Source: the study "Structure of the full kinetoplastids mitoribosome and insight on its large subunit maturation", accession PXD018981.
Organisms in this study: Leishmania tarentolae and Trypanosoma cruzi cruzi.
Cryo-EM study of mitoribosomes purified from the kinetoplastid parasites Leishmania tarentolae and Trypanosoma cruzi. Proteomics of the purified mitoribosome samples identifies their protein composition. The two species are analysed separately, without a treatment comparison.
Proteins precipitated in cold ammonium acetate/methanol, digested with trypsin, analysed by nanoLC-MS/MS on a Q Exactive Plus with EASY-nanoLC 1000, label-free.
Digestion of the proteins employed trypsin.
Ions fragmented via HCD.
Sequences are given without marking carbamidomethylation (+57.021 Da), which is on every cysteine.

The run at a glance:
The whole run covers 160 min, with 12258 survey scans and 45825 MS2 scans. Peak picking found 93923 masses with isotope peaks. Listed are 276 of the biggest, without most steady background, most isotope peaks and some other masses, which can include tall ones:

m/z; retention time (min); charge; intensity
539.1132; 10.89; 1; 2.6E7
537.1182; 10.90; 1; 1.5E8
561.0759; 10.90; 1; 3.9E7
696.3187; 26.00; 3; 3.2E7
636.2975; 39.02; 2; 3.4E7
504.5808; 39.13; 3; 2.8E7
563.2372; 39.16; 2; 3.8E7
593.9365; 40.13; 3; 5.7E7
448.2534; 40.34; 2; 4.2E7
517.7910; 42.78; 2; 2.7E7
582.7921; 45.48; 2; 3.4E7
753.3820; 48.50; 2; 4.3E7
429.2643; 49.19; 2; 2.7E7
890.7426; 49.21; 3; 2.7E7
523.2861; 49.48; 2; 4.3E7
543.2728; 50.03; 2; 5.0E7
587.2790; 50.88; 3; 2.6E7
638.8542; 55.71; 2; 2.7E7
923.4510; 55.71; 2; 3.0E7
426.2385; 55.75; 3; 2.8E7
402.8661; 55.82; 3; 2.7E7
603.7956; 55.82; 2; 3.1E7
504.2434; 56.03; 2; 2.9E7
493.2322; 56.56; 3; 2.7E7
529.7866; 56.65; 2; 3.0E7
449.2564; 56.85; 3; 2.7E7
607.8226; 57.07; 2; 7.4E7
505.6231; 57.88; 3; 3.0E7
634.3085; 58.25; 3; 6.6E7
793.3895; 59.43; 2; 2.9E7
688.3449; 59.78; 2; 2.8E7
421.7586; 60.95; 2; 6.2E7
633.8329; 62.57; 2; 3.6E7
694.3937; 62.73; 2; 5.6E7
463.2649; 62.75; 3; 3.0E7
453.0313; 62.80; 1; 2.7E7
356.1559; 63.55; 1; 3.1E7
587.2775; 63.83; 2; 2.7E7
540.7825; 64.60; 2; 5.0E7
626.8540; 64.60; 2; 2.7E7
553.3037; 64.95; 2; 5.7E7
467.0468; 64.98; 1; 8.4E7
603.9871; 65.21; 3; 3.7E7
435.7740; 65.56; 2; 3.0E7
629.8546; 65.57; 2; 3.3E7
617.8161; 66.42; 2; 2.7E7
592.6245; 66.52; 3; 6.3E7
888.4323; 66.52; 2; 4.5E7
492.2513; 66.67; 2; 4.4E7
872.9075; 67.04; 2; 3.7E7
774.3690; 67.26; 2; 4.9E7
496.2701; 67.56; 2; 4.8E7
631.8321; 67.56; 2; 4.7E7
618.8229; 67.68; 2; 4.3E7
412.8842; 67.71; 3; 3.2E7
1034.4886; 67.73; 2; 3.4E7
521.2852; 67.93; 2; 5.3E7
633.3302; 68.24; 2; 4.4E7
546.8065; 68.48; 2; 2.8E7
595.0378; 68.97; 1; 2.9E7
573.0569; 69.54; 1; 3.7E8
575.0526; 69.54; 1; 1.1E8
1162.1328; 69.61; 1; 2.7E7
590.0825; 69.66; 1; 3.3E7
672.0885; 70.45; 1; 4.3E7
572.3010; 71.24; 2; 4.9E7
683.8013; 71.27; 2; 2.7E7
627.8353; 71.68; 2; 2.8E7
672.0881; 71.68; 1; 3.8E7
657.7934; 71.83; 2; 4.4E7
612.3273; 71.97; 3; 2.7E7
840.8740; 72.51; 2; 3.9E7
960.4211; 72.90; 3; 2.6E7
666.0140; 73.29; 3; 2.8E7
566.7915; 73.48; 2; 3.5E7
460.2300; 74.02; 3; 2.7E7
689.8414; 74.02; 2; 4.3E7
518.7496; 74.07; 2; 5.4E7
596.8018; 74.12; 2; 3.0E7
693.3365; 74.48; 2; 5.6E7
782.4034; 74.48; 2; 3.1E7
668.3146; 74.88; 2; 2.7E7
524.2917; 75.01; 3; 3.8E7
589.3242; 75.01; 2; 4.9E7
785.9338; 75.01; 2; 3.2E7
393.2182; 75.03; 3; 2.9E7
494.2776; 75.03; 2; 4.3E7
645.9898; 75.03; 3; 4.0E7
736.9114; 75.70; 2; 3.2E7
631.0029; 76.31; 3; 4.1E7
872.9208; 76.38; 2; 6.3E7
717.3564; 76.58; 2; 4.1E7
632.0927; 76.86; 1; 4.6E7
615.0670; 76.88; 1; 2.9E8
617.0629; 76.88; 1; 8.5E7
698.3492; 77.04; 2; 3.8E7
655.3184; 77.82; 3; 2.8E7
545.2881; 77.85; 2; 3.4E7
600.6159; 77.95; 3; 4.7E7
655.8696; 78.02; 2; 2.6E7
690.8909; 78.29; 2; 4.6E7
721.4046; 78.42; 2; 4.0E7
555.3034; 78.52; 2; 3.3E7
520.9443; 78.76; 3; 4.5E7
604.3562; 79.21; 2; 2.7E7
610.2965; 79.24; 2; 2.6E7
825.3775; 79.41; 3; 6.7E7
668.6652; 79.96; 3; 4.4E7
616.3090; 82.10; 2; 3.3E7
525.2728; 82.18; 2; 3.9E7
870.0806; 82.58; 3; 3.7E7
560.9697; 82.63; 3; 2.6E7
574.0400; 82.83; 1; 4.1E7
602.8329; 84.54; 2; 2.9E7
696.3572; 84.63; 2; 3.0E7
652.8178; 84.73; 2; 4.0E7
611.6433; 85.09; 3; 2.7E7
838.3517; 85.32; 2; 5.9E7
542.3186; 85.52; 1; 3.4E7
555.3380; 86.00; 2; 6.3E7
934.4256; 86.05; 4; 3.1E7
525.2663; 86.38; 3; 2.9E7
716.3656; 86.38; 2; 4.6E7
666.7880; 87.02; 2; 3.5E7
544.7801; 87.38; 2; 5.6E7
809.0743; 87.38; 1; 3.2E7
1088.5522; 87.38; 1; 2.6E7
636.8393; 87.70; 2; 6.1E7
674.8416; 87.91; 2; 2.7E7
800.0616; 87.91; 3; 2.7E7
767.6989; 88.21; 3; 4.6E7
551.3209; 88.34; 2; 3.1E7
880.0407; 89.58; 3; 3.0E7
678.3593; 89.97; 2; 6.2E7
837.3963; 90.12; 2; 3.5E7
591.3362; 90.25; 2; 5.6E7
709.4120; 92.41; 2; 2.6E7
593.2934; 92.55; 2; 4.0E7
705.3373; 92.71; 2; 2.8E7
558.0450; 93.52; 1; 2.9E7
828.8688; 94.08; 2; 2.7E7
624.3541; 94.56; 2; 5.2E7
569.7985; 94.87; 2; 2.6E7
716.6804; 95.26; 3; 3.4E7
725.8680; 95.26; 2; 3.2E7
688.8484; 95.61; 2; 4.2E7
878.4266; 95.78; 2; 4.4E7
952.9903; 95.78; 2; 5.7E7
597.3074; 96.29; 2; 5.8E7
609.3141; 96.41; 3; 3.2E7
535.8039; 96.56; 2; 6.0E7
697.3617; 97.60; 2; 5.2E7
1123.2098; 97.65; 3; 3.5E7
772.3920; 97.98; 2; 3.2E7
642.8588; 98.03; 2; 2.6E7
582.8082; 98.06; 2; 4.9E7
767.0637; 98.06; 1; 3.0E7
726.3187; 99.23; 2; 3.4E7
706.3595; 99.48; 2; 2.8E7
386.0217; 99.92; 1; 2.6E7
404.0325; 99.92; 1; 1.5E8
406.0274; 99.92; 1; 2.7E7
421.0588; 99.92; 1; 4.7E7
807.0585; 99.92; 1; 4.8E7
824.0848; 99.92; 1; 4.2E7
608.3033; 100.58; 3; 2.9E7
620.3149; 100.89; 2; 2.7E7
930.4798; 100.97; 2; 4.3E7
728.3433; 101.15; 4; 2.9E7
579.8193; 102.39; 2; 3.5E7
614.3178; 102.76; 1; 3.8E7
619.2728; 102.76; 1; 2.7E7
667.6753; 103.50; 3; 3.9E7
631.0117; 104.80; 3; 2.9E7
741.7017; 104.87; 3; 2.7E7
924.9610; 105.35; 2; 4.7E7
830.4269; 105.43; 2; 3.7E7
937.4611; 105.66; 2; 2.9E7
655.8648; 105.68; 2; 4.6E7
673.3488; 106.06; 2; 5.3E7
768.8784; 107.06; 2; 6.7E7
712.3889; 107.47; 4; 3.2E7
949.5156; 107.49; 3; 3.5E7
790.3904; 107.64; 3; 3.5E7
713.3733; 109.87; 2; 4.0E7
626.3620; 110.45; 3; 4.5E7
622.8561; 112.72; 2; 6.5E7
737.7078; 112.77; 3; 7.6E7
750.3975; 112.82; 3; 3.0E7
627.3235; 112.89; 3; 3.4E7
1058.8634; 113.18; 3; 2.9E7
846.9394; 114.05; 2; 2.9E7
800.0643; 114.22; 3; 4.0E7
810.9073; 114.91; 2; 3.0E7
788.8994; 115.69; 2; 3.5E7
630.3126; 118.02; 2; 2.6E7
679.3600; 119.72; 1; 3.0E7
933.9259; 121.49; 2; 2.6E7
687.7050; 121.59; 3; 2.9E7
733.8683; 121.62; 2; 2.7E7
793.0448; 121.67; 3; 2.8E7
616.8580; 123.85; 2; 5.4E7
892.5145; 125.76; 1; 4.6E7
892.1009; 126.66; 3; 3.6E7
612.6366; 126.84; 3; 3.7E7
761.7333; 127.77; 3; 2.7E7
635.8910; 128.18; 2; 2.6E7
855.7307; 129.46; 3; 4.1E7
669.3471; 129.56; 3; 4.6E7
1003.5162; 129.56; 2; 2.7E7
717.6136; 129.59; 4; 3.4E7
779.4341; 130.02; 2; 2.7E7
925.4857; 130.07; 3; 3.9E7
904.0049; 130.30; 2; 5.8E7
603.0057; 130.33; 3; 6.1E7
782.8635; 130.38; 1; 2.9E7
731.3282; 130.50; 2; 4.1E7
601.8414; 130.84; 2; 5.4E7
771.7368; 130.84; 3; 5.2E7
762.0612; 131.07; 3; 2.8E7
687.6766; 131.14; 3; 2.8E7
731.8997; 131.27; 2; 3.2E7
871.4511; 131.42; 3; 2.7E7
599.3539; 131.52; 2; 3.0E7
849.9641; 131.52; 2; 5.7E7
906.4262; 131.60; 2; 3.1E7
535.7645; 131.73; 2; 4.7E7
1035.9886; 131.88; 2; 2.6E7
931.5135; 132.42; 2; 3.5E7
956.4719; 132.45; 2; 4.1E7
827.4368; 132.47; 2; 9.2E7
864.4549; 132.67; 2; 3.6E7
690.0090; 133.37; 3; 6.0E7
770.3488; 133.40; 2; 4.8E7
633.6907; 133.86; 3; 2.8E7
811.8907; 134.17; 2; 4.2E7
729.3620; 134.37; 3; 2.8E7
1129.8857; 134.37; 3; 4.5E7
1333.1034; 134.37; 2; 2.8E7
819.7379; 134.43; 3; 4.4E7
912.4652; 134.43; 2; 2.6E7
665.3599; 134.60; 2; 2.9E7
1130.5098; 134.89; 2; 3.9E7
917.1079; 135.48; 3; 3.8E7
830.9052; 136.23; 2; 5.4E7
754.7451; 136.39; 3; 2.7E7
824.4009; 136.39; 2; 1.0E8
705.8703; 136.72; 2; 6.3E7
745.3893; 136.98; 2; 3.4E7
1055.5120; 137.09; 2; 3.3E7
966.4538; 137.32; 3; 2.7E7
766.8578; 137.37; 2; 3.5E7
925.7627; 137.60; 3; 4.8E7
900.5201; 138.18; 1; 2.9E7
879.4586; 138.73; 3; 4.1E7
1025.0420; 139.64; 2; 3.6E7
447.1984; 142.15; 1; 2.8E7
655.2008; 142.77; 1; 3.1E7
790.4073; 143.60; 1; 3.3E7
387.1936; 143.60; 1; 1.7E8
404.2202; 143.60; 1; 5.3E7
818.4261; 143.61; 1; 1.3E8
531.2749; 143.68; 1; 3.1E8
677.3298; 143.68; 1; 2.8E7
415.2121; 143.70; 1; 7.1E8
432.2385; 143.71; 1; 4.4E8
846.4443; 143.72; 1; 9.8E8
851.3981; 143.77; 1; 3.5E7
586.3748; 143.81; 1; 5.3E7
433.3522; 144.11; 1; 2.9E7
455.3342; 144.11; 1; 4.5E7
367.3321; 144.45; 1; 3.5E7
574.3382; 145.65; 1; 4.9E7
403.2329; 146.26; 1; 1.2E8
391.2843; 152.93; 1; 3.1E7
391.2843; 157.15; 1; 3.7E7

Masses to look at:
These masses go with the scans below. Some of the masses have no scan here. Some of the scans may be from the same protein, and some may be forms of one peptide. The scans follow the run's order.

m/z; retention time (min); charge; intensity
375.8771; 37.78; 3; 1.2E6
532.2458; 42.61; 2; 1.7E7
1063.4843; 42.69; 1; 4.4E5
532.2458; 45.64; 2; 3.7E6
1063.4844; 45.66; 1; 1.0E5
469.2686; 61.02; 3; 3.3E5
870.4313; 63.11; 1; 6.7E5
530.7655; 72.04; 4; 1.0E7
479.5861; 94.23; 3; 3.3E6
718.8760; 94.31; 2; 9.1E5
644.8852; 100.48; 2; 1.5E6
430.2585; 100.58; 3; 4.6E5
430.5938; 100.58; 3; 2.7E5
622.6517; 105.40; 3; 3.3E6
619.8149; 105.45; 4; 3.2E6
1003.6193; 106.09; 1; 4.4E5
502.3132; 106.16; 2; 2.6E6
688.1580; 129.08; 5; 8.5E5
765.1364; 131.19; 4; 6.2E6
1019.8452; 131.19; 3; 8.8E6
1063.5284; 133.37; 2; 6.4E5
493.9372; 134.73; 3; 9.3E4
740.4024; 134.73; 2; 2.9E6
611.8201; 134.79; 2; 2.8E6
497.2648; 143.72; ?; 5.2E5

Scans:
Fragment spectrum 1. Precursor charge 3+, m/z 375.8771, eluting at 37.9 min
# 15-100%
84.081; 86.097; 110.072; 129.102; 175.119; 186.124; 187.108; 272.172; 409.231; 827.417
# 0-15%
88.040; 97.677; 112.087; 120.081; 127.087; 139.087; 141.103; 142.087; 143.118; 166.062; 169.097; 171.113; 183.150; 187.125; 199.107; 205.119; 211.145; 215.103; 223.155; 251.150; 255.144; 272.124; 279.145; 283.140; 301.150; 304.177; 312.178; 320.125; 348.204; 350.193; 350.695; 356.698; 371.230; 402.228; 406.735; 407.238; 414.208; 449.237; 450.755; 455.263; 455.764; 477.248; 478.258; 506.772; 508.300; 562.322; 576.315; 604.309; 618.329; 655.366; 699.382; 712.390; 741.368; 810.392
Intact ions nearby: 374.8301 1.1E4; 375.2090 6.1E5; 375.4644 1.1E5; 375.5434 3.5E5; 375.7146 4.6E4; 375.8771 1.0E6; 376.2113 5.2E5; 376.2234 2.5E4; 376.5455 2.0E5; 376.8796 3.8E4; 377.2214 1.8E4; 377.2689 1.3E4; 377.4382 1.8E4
Likeliest peptide: IGKDGFVHPR 99%
From: G domain-containing protein (LtaPh_3232400, A0A640KQH9)
Explained peaks: 86.097 imm(L/I), 110.072 imm(H), 272.172 y2, 84.081 imm(K-NH3), 175.119 y1, 827.417 y7, 409.231 y3, 186.124 internal-GK, 712.390 y6, 508.300 y4, 120.081 imm(F), 88.040 imm(D), 506.772 y9(2+), 301.150 b6-NH3(2+), 699.382 b7-H2O, 320.125 internal-DGF, 171.113 b2, 350.193 b7-H2O(2+), 141.103 b3-H2O(2+), 655.366 y5, 143.118 a2, 414.208 y7(2+), 478.258 y8(2+), 255.144 y2-NH3, 618.329 b6, 112.087 imm(R-NH3), 356.698 y6(2+), 205.119 y3(2+), 199.107 b4-NH3(2+), 810.392 y7-NH3

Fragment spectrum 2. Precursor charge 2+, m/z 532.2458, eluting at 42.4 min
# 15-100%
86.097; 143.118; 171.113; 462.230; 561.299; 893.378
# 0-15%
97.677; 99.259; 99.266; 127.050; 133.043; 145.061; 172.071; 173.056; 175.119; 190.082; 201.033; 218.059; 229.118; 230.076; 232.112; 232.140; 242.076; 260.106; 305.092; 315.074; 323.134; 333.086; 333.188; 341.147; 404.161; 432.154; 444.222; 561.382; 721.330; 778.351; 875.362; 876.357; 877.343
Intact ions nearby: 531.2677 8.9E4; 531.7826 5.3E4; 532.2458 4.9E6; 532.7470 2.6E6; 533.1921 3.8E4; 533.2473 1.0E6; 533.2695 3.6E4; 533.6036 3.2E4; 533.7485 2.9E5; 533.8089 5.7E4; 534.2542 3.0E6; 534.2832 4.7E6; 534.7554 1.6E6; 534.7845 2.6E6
Likeliest peptide: GLDLDCTNR 90%
From: MI domain-containing protein (C4B63_42g91, A0A2V2V842, Trypanosoma cruzi)
Explained peaks: 143.118 a2, 86.097 imm(L/I), 893.378 y7, 171.113 b2, 778.351 y6, 133.043 imm(C(cam)), 175.119 y1, 876.357 y7-NH3, 875.362 y7-H2O, 229.118 internal-LD

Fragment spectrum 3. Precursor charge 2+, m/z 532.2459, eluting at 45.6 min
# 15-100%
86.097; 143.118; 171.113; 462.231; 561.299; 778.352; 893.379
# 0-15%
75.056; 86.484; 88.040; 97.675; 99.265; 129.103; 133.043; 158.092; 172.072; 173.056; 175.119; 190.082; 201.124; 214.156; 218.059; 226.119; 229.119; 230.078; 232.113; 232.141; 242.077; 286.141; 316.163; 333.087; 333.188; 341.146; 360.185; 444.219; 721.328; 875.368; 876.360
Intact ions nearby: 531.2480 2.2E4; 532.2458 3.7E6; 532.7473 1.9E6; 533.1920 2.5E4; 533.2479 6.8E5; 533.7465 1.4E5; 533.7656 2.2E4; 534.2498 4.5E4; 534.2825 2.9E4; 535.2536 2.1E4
Same precursor as scan 2, but 3 min later. The peaks in common include that scan's b2, y1, y6 and y7.
Likeliest peptide: GLDLDCTNR 90%
From: MI domain-containing protein (C4B63_42g91, A0A2V2V842, Trypanosoma cruzi)
Explained peaks: 143.118 a2, 86.097 imm(L/I), 171.113 b2, 893.379 y7, 778.352 y6, 286.141 b3, 133.043 imm(C(cam)), 175.119 y1, 875.368 y7-H2O, 229.119 internal-LD, 88.040 imm(D), 876.360 y7-NH3, 158.092 y1-NH3, 201.124 internal-LD-CO

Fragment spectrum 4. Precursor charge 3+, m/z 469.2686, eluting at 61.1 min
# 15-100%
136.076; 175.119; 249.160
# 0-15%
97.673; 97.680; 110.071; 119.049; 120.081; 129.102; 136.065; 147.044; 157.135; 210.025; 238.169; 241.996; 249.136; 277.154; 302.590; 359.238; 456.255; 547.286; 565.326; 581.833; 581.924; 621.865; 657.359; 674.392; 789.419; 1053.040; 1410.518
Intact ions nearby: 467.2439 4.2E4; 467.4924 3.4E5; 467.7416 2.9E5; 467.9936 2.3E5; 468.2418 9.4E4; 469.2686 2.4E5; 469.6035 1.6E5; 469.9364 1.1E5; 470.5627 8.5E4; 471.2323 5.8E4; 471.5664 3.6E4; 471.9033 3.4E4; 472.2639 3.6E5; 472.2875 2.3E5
Likeliest peptide: YLALRN(+0.98)GSNLKR 85%
From: G domain-containing protein (LtaPh_3232400, A0A640KQH9)
Explained peaks: 136.076 imm(Y), 249.160 a2, 175.119 y1, 565.326 y10(2+), 621.865 y11(2+), 674.392 y6, 277.154 b2, 456.255 internal-ALRN(+0.98), 789.419 b7, 657.359 y6-NH3

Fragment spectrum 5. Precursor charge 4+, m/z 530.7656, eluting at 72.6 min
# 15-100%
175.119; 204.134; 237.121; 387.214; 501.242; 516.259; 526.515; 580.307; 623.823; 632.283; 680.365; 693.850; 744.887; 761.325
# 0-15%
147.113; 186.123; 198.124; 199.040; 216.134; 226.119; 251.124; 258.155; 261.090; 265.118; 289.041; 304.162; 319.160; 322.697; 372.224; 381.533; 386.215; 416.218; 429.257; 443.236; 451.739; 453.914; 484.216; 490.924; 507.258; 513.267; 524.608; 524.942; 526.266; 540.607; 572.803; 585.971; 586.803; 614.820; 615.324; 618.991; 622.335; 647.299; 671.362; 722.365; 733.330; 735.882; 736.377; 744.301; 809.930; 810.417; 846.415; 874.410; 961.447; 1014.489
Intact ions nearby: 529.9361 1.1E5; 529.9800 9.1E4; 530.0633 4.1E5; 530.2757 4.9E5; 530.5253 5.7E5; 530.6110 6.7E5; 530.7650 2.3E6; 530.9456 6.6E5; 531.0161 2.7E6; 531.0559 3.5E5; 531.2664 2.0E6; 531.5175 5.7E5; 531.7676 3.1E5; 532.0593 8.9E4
Likeliest peptide: unidentified

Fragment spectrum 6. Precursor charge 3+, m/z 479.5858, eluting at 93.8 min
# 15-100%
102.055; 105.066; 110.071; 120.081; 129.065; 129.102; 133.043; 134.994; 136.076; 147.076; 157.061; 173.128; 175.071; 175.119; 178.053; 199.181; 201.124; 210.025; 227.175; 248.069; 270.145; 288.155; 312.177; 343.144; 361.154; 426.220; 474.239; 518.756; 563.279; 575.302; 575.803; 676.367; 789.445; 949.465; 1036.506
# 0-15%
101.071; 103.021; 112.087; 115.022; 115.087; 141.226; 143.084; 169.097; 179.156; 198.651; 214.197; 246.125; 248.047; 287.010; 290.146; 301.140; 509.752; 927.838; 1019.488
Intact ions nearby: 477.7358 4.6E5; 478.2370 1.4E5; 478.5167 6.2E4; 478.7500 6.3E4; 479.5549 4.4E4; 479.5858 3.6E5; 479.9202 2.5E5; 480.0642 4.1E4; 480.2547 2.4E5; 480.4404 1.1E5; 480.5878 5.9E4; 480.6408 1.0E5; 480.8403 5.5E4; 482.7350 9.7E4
Likeliest peptide: SSLISCLLHNHR 99%
From: G domain-containing protein (LtaPh_3232400, A0A640KQH9)
Explained peaks: 147.076 a2, 199.181 internal-LI-CO, 563.279 y4, 270.145 b3-H2O, 110.071 imm(H), 175.119 y1, 175.071 b2, 676.367 y5, 426.220 y3, 173.128 internal-SL-CO, 518.756 y8(2+), 1036.506 y8, 361.154 internal-ISC, 248.069 internal-SC, 789.445 y6, 201.124 internal-SL, 343.144 internal-ISC-H2O, 227.175 internal-LI, 288.155 b3, 949.465 y7, 575.803 y9(2+) M+1, 575.302 y9(2+), 157.061 b2-H2O, 133.043 imm(C(cam)), 312.177 y2, 474.239 internal-LISC, 509.752 y8-H2O(2+), 1019.488 y8-NH3, 112.087 imm(R-NH3)

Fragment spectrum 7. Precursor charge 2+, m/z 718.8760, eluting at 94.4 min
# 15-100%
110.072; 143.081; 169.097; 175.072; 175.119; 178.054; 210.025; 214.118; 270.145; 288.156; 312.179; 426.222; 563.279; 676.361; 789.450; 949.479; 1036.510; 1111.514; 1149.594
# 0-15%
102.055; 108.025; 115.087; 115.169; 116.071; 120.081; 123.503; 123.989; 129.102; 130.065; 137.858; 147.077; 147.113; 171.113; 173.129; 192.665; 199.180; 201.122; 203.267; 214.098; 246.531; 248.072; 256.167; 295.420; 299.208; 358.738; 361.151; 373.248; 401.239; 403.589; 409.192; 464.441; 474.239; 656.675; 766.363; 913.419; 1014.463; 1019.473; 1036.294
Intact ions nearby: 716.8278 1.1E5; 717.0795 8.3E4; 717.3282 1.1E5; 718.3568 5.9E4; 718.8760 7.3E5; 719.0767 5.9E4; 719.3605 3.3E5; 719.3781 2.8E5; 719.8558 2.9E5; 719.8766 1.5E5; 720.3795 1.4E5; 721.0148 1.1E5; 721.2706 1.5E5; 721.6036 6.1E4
The same neutral mass as scan 6, in a different charge state. Recurring here: scan 6's y1, y2, y3, y4, y5, y6, y7 and y8.
Likeliest peptide: SSLISCLLHNHR 99%
From: G domain-containing protein (LtaPh_3232400, A0A640KQH9)
Explained peaks: 1036.510 y8, 270.145 b3-H2O, 288.156 b3, 563.279 y4, 175.119 y1, 426.222 y3, 676.361 y5, 312.179 y2, 949.479 y7, 175.072 b2, 789.450 y6, 1149.594 y9, 110.072 imm(H), 147.077 a2, 201.122 internal-SL, 373.248 a4, 401.239 b4, 361.151 internal-ISC, 173.129 internal-SL-CO, 248.072 internal-SC, 474.239 internal-LISC, 409.192 y3-NH3
Further peaks fit a co-eluting peptide: AAALPTFNEYGQR (2+), giving 143.081 b2, 214.118 b3, 913.419 y7, 1014.463 y8, 1111.514 y9

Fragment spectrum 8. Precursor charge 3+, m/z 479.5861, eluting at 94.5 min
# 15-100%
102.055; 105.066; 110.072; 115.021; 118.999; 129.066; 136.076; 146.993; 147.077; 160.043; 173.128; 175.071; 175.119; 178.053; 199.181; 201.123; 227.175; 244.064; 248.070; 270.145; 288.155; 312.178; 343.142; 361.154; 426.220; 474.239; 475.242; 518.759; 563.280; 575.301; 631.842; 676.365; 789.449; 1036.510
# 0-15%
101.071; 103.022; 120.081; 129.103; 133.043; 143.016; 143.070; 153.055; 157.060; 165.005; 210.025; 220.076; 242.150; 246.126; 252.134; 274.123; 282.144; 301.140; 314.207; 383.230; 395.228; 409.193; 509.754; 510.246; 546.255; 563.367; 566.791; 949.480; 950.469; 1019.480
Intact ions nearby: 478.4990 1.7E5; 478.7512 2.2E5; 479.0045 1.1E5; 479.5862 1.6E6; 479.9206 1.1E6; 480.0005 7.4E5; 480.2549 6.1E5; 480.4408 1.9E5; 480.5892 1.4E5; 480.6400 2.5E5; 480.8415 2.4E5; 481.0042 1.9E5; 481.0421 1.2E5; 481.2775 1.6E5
Same precursor as scan 6. Recurring here: scan 6's y3, y4, y5, y6, y7, y8, y8(2+) and y9(2+).
Likeliest peptide: SSLISCLLHNHR 99%
From: G domain-containing protein (LtaPh_3232400, A0A640KQH9)
Explained peaks: 270.145 b3-H2O, 563.280 y4, 518.759 y8(2+), 147.077 a2, 676.365 y5, 199.181 internal-LI-CO, 175.071 b2, 175.119 y1, 575.301 y9(2+), 361.154 internal-ISC, 426.220 y3, 173.128 internal-SL-CO, 248.070 internal-SC, 1036.510 y8, 312.178 y2, 789.449 y6, 475.242 y7(2+), 201.123 internal-SL, 110.072 imm(H), 288.155 b3, 343.142 internal-ISC-H2O, 227.175 internal-LI, 474.239 internal-LISC, 631.842 y10(2+), 949.480 y7, 157.060 b2-H2O, 133.043 imm(C(cam)), 282.144 y4(2+), 383.230 b4-H2O, 546.255 y4-NH3, 246.126 internal-CL-CO, 510.246 y8-NH3(2+), 409.193 y3-NH3, 566.791 y9-NH3(2+), 274.123 internal-CL, 395.228 y6(2+), 314.207 internal-SLI, 220.076 internal-SC-CO, 1019.480 y8-NH3, 509.754 y8-H2O(2+)

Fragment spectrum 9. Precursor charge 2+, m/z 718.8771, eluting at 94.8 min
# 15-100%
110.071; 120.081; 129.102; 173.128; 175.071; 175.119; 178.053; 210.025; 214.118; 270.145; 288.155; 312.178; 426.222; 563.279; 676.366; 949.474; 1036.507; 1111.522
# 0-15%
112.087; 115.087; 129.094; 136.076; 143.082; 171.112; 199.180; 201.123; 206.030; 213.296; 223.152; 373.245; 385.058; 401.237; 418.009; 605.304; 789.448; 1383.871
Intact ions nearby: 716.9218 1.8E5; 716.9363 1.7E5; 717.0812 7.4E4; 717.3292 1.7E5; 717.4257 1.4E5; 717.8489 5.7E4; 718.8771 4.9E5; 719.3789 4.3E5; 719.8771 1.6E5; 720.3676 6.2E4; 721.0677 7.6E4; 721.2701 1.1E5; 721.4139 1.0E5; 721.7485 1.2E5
The same precursor as scan 7 and at about the same time. Recurring here: that scan's y1, y2, y3, y4, y5, y6, y7 and y8.
Likeliest peptide: SSLISCLLHNHR 99%
From: G domain-containing protein (LtaPh_3232400, A0A640KQH9)
Explained peaks: 270.145 b3-H2O, 1036.507 y8, 288.155 b3, 175.119 y1, 110.071 imm(H), 563.279 y4, 312.178 y2, 676.366 y5, 949.474 y7, 175.071 b2, 426.222 y3, 173.128 internal-SL-CO, 789.448 y6, 201.123 internal-SL, 112.087 imm(R-NH3), 373.245 a4, 401.237 b4

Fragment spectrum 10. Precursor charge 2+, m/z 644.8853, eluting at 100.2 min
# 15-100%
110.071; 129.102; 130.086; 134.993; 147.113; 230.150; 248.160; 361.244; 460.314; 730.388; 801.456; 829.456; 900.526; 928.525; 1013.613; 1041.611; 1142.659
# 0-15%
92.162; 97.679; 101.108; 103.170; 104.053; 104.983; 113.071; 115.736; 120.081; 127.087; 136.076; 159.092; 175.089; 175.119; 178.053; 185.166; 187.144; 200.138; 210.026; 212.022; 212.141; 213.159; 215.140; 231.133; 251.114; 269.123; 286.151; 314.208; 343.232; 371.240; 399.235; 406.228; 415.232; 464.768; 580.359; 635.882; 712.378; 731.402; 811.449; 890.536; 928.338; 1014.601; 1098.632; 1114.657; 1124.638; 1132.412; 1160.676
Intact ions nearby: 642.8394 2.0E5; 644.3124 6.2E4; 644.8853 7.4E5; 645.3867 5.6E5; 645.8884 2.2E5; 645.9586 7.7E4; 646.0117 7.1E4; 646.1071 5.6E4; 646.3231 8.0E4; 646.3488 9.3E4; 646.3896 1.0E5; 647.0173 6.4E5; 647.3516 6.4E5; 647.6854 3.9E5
Likeliest peptide: ERIPFSVVLTK 99%
From: G domain-containing protein (LtaPh_3232400, A0A640KQH9)
Explained peaks: 248.160 y2, 928.525 b8, 147.113 y1, 829.456 b7, 129.102 y1-H2O, 1041.611 b9, 361.244 y3, 130.086 y1-NH3, 1013.613 a9, 230.150 y2-H2O, 900.526 a8, 730.388 b6, 460.314 y4, 1142.659 b10, 801.456 a7, 890.536 y8, 120.081 imm(F), 269.123 b2-NH3, 635.882 p-H2O(2+), 464.768 b8(2+), 286.151 b2, 415.232 b7(2+), 712.378 b6-H2O, 406.228 b7-H2O(2+), 580.359 y10(2+), 187.144 internal-LT-CO, 399.235 b3, 1114.657 a10, 101.108 imm(K), 1124.638 b10-H2O, 343.232 y3-H2O, 215.140 internal-LT, 314.208 internal-VLT, 185.166 internal-VL-CO, 371.240 a3, 231.133 y2-NH3, 811.449 b7-H2O, 213.159 internal-VL

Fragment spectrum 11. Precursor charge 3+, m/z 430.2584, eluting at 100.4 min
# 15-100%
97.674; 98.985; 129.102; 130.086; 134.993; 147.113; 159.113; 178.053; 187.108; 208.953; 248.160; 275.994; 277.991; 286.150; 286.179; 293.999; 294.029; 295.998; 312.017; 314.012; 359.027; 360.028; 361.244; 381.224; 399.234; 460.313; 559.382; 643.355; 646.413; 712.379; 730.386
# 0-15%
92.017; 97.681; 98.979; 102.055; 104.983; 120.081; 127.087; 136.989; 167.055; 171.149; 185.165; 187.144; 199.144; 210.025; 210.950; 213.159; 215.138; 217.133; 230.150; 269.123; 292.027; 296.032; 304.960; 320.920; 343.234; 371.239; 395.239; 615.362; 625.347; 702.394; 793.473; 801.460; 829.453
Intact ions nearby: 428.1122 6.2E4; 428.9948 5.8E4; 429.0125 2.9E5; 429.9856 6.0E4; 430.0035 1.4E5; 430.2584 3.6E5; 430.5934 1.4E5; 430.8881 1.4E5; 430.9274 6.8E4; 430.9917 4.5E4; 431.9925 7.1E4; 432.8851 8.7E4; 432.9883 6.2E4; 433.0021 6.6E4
The same neutral mass as scan 10, in a different charge state and at about the same time. Shared peaks include that scan's b2, b3, b6, b7, y1, y2, y3 and y4.
Likeliest peptide: ERIPFSVVLTK 99%
From: G domain-containing protein (LtaPh_3232400, A0A640KQH9)
Explained peaks: 399.234 b3, 248.160 y2, 460.313 y4, 361.244 y3, 646.413 y6, 147.113 y1, 129.102 y1-H2O, 286.150 b2, 730.386 b6, 381.224 b3-H2O, 643.355 b5, 712.379 b6-H2O, 130.086 y1-NH3, 559.382 y5, 371.239 a3, 615.362 a5, 120.081 imm(F), 230.150 y2-H2O, 102.055 a1, 269.123 b2-NH3, 793.473 y7, 801.460 a7, 343.234 y3-H2O, 702.394 a6, 829.453 b7, 625.347 b5-H2O

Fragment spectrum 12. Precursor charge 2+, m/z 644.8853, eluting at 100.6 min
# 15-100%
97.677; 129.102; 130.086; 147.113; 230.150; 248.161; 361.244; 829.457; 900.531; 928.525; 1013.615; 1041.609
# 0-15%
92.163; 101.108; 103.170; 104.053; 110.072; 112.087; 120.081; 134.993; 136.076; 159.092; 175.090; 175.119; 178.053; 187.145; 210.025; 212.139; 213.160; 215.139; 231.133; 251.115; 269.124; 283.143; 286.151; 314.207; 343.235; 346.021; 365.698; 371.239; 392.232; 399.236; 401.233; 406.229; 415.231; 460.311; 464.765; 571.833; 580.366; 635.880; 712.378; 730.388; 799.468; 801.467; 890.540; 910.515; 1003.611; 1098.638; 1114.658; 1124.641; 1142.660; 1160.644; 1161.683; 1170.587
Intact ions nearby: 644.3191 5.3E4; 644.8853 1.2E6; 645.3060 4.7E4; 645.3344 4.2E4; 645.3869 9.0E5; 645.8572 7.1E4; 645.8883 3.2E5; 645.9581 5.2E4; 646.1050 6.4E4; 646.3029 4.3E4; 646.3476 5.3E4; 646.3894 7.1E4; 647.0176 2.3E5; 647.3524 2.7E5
Same precursor as scan 10 and at about the same time. Shared peaks include scan 10's b9, b10, y1, y2, y3, y4, y8 and y10(2+).
Likeliest peptide: ERIPFSVVLTK 99%
From: G domain-containing protein (LtaPh_3232400, A0A640KQH9)
Explained peaks: 248.161 y2, 928.525 b8, 147.113 y1, 829.457 b7, 129.102 y1-H2O, 1041.609 b9, 361.244 y3, 130.086 y1-NH3, 1013.615 a9, 900.531 a8, 230.150 y2-H2O, 635.880 p-H2O(2+), 730.388 b6, 460.311 y4, 120.081 imm(F), 1142.660 b10, 415.231 b7(2+), 286.151 b2, 269.124 b2-NH3, 464.765 b8(2+), 890.540 y8, 801.467 a7, 406.229 b7-H2O(2+), 580.366 y10(2+), 215.139 internal-LT, 1114.658 a10, 399.236 b3, 712.378 b6-H2O, 101.108 imm(K), 571.833 b10(2+), 187.145 internal-LT-CO, 1124.641 b10-H2O, 343.235 y3-H2O, 314.207 internal-VLT, 910.515 b8-H2O, 371.239 a3, 1003.611 y9, 213.160 internal-VL, 365.698 b6(2+), 231.133 y2-NH3, 112.087 imm(R-NH3)

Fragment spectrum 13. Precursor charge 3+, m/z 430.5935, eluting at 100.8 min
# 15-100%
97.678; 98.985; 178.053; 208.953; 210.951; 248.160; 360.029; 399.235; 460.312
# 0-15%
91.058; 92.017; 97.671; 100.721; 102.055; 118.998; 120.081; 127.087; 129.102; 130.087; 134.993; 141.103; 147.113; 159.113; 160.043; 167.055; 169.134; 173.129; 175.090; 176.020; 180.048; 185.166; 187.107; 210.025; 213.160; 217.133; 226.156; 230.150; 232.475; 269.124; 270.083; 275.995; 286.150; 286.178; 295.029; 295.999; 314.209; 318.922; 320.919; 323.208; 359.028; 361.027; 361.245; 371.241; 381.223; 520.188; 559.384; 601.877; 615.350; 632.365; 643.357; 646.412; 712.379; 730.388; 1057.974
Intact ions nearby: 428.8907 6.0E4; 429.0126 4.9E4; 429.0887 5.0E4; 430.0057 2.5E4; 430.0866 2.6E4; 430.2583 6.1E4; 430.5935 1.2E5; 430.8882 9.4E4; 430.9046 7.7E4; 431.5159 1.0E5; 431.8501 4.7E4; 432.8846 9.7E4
Likeliest peptide: ERIPFSVVLTK selected as M+1 99%
From: G domain-containing protein (LtaPh_3232400, A0A640KQH9)
Explained peaks: 399.235 b3, 248.160 y2, 460.312 y4, 129.102 y1-H2O, 361.245 y3, 147.113 y1, 120.081 imm(F), 646.412 y6, 286.150 b2, 381.223 b3-H2O, 730.388 b6, 712.379 b6-H2O, 130.087 y1-NH3, 643.357 b5, 230.150 y2-H2O, 269.124 b2-NH3, 102.055 a1, 371.241 a3, 559.384 y5, 314.209 internal-VLT, 286.178 internal-SVV

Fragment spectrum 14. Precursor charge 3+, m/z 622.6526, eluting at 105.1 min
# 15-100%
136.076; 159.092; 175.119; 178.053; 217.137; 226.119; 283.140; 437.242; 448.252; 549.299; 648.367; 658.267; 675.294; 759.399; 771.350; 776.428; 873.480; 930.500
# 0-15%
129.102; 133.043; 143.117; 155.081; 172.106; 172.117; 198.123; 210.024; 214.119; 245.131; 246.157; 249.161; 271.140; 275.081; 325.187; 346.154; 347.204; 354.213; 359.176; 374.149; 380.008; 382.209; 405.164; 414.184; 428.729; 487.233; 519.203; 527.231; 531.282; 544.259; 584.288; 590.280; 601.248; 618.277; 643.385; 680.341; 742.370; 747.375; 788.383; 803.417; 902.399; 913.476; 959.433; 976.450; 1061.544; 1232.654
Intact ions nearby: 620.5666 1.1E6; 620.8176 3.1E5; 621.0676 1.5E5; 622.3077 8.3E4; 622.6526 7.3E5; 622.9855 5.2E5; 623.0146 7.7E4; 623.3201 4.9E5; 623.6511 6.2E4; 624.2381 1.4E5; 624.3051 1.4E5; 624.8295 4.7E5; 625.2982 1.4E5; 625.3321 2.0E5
Likeliest peptide: unknown

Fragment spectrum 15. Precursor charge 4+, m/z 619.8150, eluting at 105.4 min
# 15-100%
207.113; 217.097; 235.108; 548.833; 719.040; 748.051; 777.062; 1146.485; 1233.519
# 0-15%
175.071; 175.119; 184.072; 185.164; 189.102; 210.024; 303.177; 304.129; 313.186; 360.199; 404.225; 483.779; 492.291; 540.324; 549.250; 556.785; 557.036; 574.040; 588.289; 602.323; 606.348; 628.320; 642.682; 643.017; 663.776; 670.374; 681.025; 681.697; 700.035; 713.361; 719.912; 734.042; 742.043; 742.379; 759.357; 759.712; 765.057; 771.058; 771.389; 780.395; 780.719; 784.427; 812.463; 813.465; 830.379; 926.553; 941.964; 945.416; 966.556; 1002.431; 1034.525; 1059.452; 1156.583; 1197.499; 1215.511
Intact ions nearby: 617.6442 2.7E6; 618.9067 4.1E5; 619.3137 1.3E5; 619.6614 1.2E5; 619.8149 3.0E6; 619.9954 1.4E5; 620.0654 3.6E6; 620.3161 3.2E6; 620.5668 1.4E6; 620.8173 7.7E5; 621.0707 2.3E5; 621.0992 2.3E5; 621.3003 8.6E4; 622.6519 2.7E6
Likeliest peptide: none found

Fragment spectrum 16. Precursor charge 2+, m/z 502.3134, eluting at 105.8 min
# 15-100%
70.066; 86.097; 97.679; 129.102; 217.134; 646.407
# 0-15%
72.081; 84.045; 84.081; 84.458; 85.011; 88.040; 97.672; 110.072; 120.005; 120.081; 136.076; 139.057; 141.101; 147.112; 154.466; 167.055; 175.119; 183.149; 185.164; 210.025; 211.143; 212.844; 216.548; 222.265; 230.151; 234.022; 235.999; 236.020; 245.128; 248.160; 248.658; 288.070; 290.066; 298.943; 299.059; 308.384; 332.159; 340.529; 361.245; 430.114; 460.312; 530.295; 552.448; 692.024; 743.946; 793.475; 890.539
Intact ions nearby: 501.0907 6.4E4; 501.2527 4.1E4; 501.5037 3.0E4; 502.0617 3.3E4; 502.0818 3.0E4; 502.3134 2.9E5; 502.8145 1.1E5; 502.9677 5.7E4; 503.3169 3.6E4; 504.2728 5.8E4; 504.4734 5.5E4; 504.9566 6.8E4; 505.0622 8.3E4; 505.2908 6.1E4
Against scan 11, this peptide measures about 285.14 Da lighter. Shared peaks include scan 11's y1, y2, y3, y4, y6 and y7.
Likeliest peptide: IPFSVVLTK 99%
From: G domain-containing protein (LtaPh_3232400, A0A640KQH9)
Explained peaks: 70.066 imm(P), 86.097 imm(L/I), 129.102 y1-H2O, 217.134 internal-PF-CO, 646.407 y6, 72.081 imm(V), 793.475 y7, 84.081 imm(K-NH3), 120.081 imm(F), 245.128 internal-PF, 147.112 y1, 361.245 y3, 183.149 a2, 248.160 y2, 890.539 y8, 211.143 b2, 530.295 internal-PFSVV, 460.312 y4, 230.151 y2-H2O, 332.159 internal-PFS

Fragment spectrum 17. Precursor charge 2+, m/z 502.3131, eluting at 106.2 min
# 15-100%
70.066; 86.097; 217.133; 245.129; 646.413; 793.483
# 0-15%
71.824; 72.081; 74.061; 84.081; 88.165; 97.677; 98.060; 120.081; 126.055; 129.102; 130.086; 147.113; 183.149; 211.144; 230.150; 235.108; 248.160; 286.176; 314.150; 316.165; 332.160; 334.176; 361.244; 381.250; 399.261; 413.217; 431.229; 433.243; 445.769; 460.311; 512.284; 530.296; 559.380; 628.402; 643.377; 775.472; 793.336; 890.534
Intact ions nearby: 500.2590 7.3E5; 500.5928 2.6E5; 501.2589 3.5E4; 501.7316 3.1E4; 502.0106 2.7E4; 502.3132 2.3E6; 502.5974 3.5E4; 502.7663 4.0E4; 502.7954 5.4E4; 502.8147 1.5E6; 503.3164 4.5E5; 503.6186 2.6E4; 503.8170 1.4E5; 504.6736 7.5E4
Same precursor as scan 16 and at about the same time. Recurring here: scan 16's b2, y1, y2, y3, y4, y6, y7 and y8.
Likeliest peptide: IPFSVVLTK 99%
From: G domain-containing protein (LtaPh_3232400, A0A640KQH9)
Explained peaks: 70.066 imm(P), 86.097 imm(L/I), 217.133 internal-PF-CO, 793.483 y7, 646.413 y6, 245.129 internal-PF, 183.149 a2, 120.081 imm(F), 248.160 y2, 890.534 y8, 147.113 y1, 211.144 b2, 129.102 y1-H2O, 361.244 y3, 84.081 imm(K-NH3), 431.229 internal-PFSV, 460.311 y4, 530.296 internal-PFSVV, 130.086 y1-NH3, 445.769 y8(2+), 559.380 y5, 332.160 internal-PFS, 286.176 internal-SVV, 72.081 imm(V), 643.377 b6, 230.150 y2-H2O, 74.061 imm(T), 334.176 internal-FSV, 775.472 y7-H2O, 433.243 internal-FSVV, 316.165 internal-FSV-H2O, 314.150 internal-PFS-H2O, 628.402 y6-H2O, 235.108 internal-FS, 399.261 internal-SVVL

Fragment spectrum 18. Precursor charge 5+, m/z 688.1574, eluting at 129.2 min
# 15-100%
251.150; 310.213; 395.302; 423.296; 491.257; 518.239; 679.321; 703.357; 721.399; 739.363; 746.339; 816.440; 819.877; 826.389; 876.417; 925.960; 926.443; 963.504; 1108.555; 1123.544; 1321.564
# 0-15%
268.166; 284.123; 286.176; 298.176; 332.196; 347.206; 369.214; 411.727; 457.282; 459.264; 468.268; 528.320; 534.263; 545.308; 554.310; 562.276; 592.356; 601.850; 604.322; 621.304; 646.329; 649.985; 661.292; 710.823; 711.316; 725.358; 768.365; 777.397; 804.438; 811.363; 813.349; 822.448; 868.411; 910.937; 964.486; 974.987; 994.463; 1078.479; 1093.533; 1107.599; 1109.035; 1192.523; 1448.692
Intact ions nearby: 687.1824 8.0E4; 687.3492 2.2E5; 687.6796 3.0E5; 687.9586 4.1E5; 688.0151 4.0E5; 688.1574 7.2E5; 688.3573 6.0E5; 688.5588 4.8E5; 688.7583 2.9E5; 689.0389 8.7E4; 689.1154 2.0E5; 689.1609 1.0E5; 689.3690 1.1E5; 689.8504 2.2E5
Likeliest peptide: HLKNVETLTALPEGLHSFPEVCFIGKPGCGK selected as M+1 90%
From: G domain-containing protein (LtaPh_3232400, A0A640KQH9)
Explained peaks: 518.239 y5, 703.357 y7, 816.440 y8, 963.504 y9, 251.150 b2, 739.363 y20(3+), 1123.544 y10, 721.399 b6, 592.356 b5, 286.176 internal-LTA, 554.310 b10(2+), 268.166 internal-LTA-H2O, 822.448 b7, 804.438 b7-H2O, 411.727 b7(2+), 1448.692 y13, 646.329 y6, 601.850 b11-H2O(2+), 468.268 b8(2+), 545.308 b10-H2O(2+), 562.276 y10(2+), 284.123 internal-PEG, 621.304 internal-PEGLHS, 459.264 b8-H2O(2+)

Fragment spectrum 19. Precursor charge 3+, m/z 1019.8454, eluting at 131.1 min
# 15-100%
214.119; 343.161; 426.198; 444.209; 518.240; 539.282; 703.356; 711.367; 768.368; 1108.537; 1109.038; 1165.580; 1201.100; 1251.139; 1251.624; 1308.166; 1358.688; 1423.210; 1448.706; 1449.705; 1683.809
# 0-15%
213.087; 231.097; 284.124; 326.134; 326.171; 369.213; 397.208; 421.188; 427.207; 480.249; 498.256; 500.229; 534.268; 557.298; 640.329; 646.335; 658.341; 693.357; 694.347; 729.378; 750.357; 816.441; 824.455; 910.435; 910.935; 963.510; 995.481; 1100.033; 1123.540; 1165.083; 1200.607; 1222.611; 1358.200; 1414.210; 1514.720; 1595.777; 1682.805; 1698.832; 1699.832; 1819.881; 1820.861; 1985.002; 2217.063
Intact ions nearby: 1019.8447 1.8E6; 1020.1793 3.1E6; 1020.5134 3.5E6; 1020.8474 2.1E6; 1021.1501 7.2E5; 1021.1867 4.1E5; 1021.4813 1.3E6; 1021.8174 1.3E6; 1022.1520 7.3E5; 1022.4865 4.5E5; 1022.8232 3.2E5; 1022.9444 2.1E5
Likeliest peptide: NVETLTALPEGLHSFPEVCFIGKPGCGK 99%
From: G domain-containing protein (LtaPh_3232400, A0A640KQH9)
Explained peaks: 518.240 y5, 1109.038 y20(2+) M+1, 214.119 b2, 1108.537 y20(2+), 1449.705 y13 M+1, 1448.706 y13, 426.198 b4-H2O, 343.161 b3, 703.356 y7, 444.209 b4, 1201.100 y22(2+) M+1, 1358.688 b13-NH3, 539.282 b5-H2O, 1683.809 y15 M+1, 711.367 b7-H2O, 1682.805 y15, 1123.540 y10, 1595.777 y14, 534.268 internal-PEGLH, 1165.083 y21(2+), 1200.607 y22(2+), 816.441 y8, 1819.881 y16, 910.935 y16(2+) M+1, 640.329 b6-H2O, 646.335 y6, 1100.033 y20-NH3(2+), 658.341 b6, 213.087 internal-ET-H2O, 326.171 internal-PEV, 1414.210 y26-NH3(2+), 1358.200 y25(2+), 963.510 y9, 995.481 y18(2+), 910.435 y16(2+), 729.378 b7, 1222.611 y11, 824.455 b8-H2O, 284.124 internal-PEG, 326.134 b3-NH3, 557.298 b5, 421.188 y4, 397.208 internal-LPEG, 231.097 internal-ET

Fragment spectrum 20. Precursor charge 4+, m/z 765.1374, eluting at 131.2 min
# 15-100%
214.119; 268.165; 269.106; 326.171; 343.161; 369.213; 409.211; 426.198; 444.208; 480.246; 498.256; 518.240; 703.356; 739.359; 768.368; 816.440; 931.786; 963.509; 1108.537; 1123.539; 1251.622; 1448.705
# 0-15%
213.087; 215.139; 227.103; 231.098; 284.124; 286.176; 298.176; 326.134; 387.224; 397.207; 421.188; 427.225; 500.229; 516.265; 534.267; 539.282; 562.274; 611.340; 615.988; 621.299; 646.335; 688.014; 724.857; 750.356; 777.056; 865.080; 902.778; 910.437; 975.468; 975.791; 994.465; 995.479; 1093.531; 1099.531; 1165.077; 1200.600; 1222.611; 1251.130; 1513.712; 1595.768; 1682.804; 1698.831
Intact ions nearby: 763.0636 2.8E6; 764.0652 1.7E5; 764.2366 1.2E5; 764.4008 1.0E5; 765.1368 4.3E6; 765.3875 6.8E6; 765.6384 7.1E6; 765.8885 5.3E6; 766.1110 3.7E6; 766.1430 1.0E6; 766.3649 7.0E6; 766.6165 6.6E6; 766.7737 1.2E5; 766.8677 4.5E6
Same neutral mass as scan 19, in a different charge state and at about the same time. Recurring here: scan 19's y13, y14, y15, y16(2+), y18(2+), y20(2+), y21(2+) and y22(2+).
Likeliest peptide: NVETLTALPEGLHSFPEVCFIGKPGCGK 99%
From: G domain-containing protein (LtaPh_3232400, A0A640KQH9)
Explained peaks: 518.240 y5, 1108.537 y20(2+), 214.119 b2, 703.356 y7, 1448.705 y13, 343.161 b3, 816.440 y8, 739.359 y20(3+), 1123.539 y10, 963.509 y9, 268.165 internal-LTA-H2O, 426.198 b4-H2O, 444.208 b4, 1251.622 y23(2+) M+1, 326.171 internal-PEV, 286.176 internal-LTA, 213.087 internal-ET-H2O, 995.479 y18(2+), 215.139 internal-TL, 534.267 internal-PEGLH, 910.437 y16(2+), 1165.077 y21(2+), 1682.804 y15, 284.124 internal-PEG, 231.098 internal-ET, 227.103 internal-PE, 539.282 b5-H2O, 1200.600 y22(2+), 1251.130 y23(2+), 387.224 internal-TLTA, 724.857 y13(2+), 1595.768 y14, 777.056 y21(3+), 646.335 y6, 562.274 y10(2+), 621.299 internal-PEGLHS, 1222.611 y11, 326.134 b3-NH3, 397.207 internal-LPEG, 1099.531 y20-H2O(2+), 421.188 y4

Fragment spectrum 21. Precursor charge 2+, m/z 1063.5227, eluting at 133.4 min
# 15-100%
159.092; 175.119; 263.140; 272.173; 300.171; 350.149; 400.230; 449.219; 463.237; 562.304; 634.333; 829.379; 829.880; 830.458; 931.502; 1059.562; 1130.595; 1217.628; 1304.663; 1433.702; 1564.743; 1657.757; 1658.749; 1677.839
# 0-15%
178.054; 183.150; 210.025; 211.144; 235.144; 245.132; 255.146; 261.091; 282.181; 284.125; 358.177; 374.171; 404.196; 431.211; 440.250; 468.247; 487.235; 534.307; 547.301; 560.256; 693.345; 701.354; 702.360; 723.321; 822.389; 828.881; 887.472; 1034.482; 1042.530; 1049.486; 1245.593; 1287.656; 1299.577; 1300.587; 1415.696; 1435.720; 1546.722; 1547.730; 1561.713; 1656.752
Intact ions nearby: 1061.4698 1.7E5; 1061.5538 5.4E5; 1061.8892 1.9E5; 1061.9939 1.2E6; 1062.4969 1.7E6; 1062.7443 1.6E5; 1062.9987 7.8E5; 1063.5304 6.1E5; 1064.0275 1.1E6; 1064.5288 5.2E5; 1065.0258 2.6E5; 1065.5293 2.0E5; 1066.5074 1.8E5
Likeliest peptide: VYWLMESSAQTPVSFQPR 99%
From: G domain-containing protein (LtaPh_3232400, A0A640KQH9)
Explained peaks: 830.458 y7, 159.092 imm(W), 272.173 y2, 449.219 b3, 1304.663 y12, 931.502 y8, 1433.702 y13, 1059.562 y9, 1564.743 y14, 1130.595 y10, 1217.628 y11, 634.333 y5, 263.140 b2, 562.304 b4, 400.230 y3, 300.171 internal-WL, 463.237 internal-YWL, 1677.839 y15, 175.119 y1, 350.149 internal-YW, 235.144 a2, 822.389 b6, 255.146 y2-NH3, 547.301 y4, 1042.530 y9-NH3, 693.345 b5, 560.256 internal-WLME, 1415.696 y13-H2O, 1547.730 y14-NH3, 245.132 b2-H2O, 374.171 internal-SSAQ, 534.307 a4, 1049.486 b9-H2O, 431.211 b3-H2O, 1546.722 y14-H2O, 261.091 internal-ME

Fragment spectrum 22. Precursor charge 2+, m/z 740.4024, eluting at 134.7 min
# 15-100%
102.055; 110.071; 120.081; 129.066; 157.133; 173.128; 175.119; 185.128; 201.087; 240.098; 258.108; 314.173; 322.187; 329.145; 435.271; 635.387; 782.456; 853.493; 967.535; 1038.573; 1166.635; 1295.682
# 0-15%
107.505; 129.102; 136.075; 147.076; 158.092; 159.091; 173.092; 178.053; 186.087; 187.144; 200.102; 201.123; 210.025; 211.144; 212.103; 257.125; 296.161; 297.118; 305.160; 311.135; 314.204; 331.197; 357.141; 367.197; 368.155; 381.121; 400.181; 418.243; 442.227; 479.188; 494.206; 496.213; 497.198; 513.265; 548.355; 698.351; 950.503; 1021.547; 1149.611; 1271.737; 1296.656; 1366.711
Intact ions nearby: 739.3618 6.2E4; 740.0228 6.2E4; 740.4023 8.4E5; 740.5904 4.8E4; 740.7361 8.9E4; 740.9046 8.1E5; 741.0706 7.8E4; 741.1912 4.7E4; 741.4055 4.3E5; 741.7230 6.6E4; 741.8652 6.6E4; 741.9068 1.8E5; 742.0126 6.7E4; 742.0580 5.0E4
Likeliest peptide: LAEQANAFSILFR 99%
From: G domain-containing protein (LtaPh_3232400, A0A640KQH9)
Explained peaks: 185.128 b2, 967.535 y8, 1038.573 y9, 782.456 y6, 157.133 a2, 853.493 y7, 635.387 y5, 240.098 internal-EQ-H2O, 175.119 y1, 322.187 y2, 1166.635 y10, 435.271 y3, 329.145 internal-AEQ, 120.081 imm(F), 201.087 internal-AE, 258.108 internal-EQ, 314.173 b3, 102.055 imm(E), 1295.682 y11, 173.128 internal-SI-CO, 311.135 internal-AEQ-H2O, 548.355 y4, 1149.611 y10-NH3, 186.087 internal-AN, 442.227 b4, 173.092 internal-AE-CO, 400.181 internal-AEQA, 200.102 internal-QA, 513.265 b5, 296.161 b3-H2O, 305.160 y2-NH3, 158.092 y1-NH3, 1366.711 y12, 950.503 y8-NH3, 1021.547 y9-NH3, 201.123 internal-SI, 698.351 b7, 257.125 internal-ANA, 418.243 y3-NH3

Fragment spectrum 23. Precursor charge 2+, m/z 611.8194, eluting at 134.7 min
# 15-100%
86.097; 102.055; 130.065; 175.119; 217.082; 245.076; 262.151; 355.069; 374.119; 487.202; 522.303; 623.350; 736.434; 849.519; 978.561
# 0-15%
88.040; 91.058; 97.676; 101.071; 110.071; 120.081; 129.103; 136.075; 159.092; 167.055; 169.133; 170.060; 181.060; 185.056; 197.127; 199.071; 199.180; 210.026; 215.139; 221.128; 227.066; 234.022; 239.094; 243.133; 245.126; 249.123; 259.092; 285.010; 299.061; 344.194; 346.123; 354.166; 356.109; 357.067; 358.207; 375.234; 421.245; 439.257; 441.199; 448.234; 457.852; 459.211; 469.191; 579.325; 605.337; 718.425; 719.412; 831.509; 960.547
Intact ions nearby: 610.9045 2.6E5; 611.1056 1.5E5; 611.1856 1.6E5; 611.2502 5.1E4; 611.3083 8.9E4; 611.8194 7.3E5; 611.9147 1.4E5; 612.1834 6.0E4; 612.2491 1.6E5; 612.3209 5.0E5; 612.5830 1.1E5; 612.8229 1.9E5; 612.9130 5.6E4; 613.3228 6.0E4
Likeliest peptide: DEELLTFLSR 99%
From: G domain-containing protein (LtaPh_3232400, A0A640KQH9)
Explained peaks: 245.076 b2, 623.350 y5, 736.434 y6, 374.119 b3, 217.082 a2, 849.519 y7, 86.097 imm(L/I), 522.303 y4, 978.561 y8, 175.119 y1, 102.055 imm(E), 262.151 y2, 487.202 b4, 375.234 y3, 243.133 internal-EL, 215.139 internal-LT, 120.081 imm(F), 88.040 a1, 356.109 b3-H2O, 245.126 y2-NH3, 346.123 a3, 718.425 y6-H2O, 960.547 y8-H2O, 197.127 internal-LT-H2O, 259.092 internal-EE, 249.123 internal-TF, 227.066 b2-H2O, 469.191 b4-H2O, 605.337 y5-H2O, 831.509 y7-H2O, 358.207 y3-NH3, 719.412 y6-NH3, 221.128 internal-TF-CO, 459.211 a4

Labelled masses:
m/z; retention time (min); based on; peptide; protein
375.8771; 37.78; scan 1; IGKDGFVHPR; G domain-containing protein (A0A640KQH9)
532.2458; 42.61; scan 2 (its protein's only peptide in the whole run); GLDLDCTNR; MI domain-containing protein (A0A2V2V842) (rests on one peptide)
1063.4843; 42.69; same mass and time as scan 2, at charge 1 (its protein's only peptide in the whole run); GLDLDCTNR; MI domain-containing protein (A0A2V2V842) (rests on one peptide)
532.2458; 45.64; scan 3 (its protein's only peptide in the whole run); GLDLDCTNR; MI domain-containing protein (A0A2V2V842) (rests on one peptide)
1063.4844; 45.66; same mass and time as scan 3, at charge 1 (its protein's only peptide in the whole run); GLDLDCTNR; MI domain-containing protein (A0A2V2V842) (rests on one peptide)
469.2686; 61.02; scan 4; YLALRN(+0.98)GSNLKR; G domain-containing protein (A0A640KQH9)
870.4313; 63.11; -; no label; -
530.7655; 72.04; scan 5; no label; -
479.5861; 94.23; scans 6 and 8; SSLISCLLHNHR; G domain-containing protein (A0A640KQH9)
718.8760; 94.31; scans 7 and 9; SSLISCLLHNHR; G domain-containing protein (A0A640KQH9)
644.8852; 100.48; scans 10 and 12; ERIPFSVVLTK; G domain-containing protein (A0A640KQH9)
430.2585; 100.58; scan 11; ERIPFSVVLTK; G domain-containing protein (A0A640KQH9)
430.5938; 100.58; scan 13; ERIPFSVVLTK selected as M+1; G domain-containing protein (A0A640KQH9)
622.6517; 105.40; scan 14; no label; -
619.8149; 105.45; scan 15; no label; -
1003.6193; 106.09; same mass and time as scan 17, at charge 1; IPFSVVLTK; G domain-containing protein (A0A640KQH9)
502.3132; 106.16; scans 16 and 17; IPFSVVLTK; G domain-containing protein (A0A640KQH9)
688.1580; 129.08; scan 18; HLKNVETLTALPEGLHSFPEVCFIGKPGCGK selected as M+1; G domain-containing protein (A0A640KQH9)
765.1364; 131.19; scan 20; NVETLTALPEGLHSFPEVCFIGKPGCGK; G domain-containing protein (A0A640KQH9)
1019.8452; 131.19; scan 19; NVETLTALPEGLHSFPEVCFIGKPGCGK; G domain-containing protein (A0A640KQH9)
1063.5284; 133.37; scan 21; VYWLMESSAQTPVSFQPR; G domain-containing protein (A0A640KQH9)
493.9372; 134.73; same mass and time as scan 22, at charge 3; LAEQANAFSILFR; G domain-containing protein (A0A640KQH9)
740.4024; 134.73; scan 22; LAEQANAFSILFR; G domain-containing protein (A0A640KQH9)
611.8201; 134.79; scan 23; DEELLTFLSR; G domain-containing protein (A0A640KQH9)
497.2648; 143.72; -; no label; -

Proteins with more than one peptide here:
- Scans 1, 4, 6, 7, 8, 9, 10, 11, 12, 13, 16, 17, 18, 19, 20, 21, 22 and 23: 10 peptides of G domain-containing protein (LtaPh_3232400, A0A640KQH9). These scans cover residues 67-109, 152-215 and 233-242 of its 774 residues.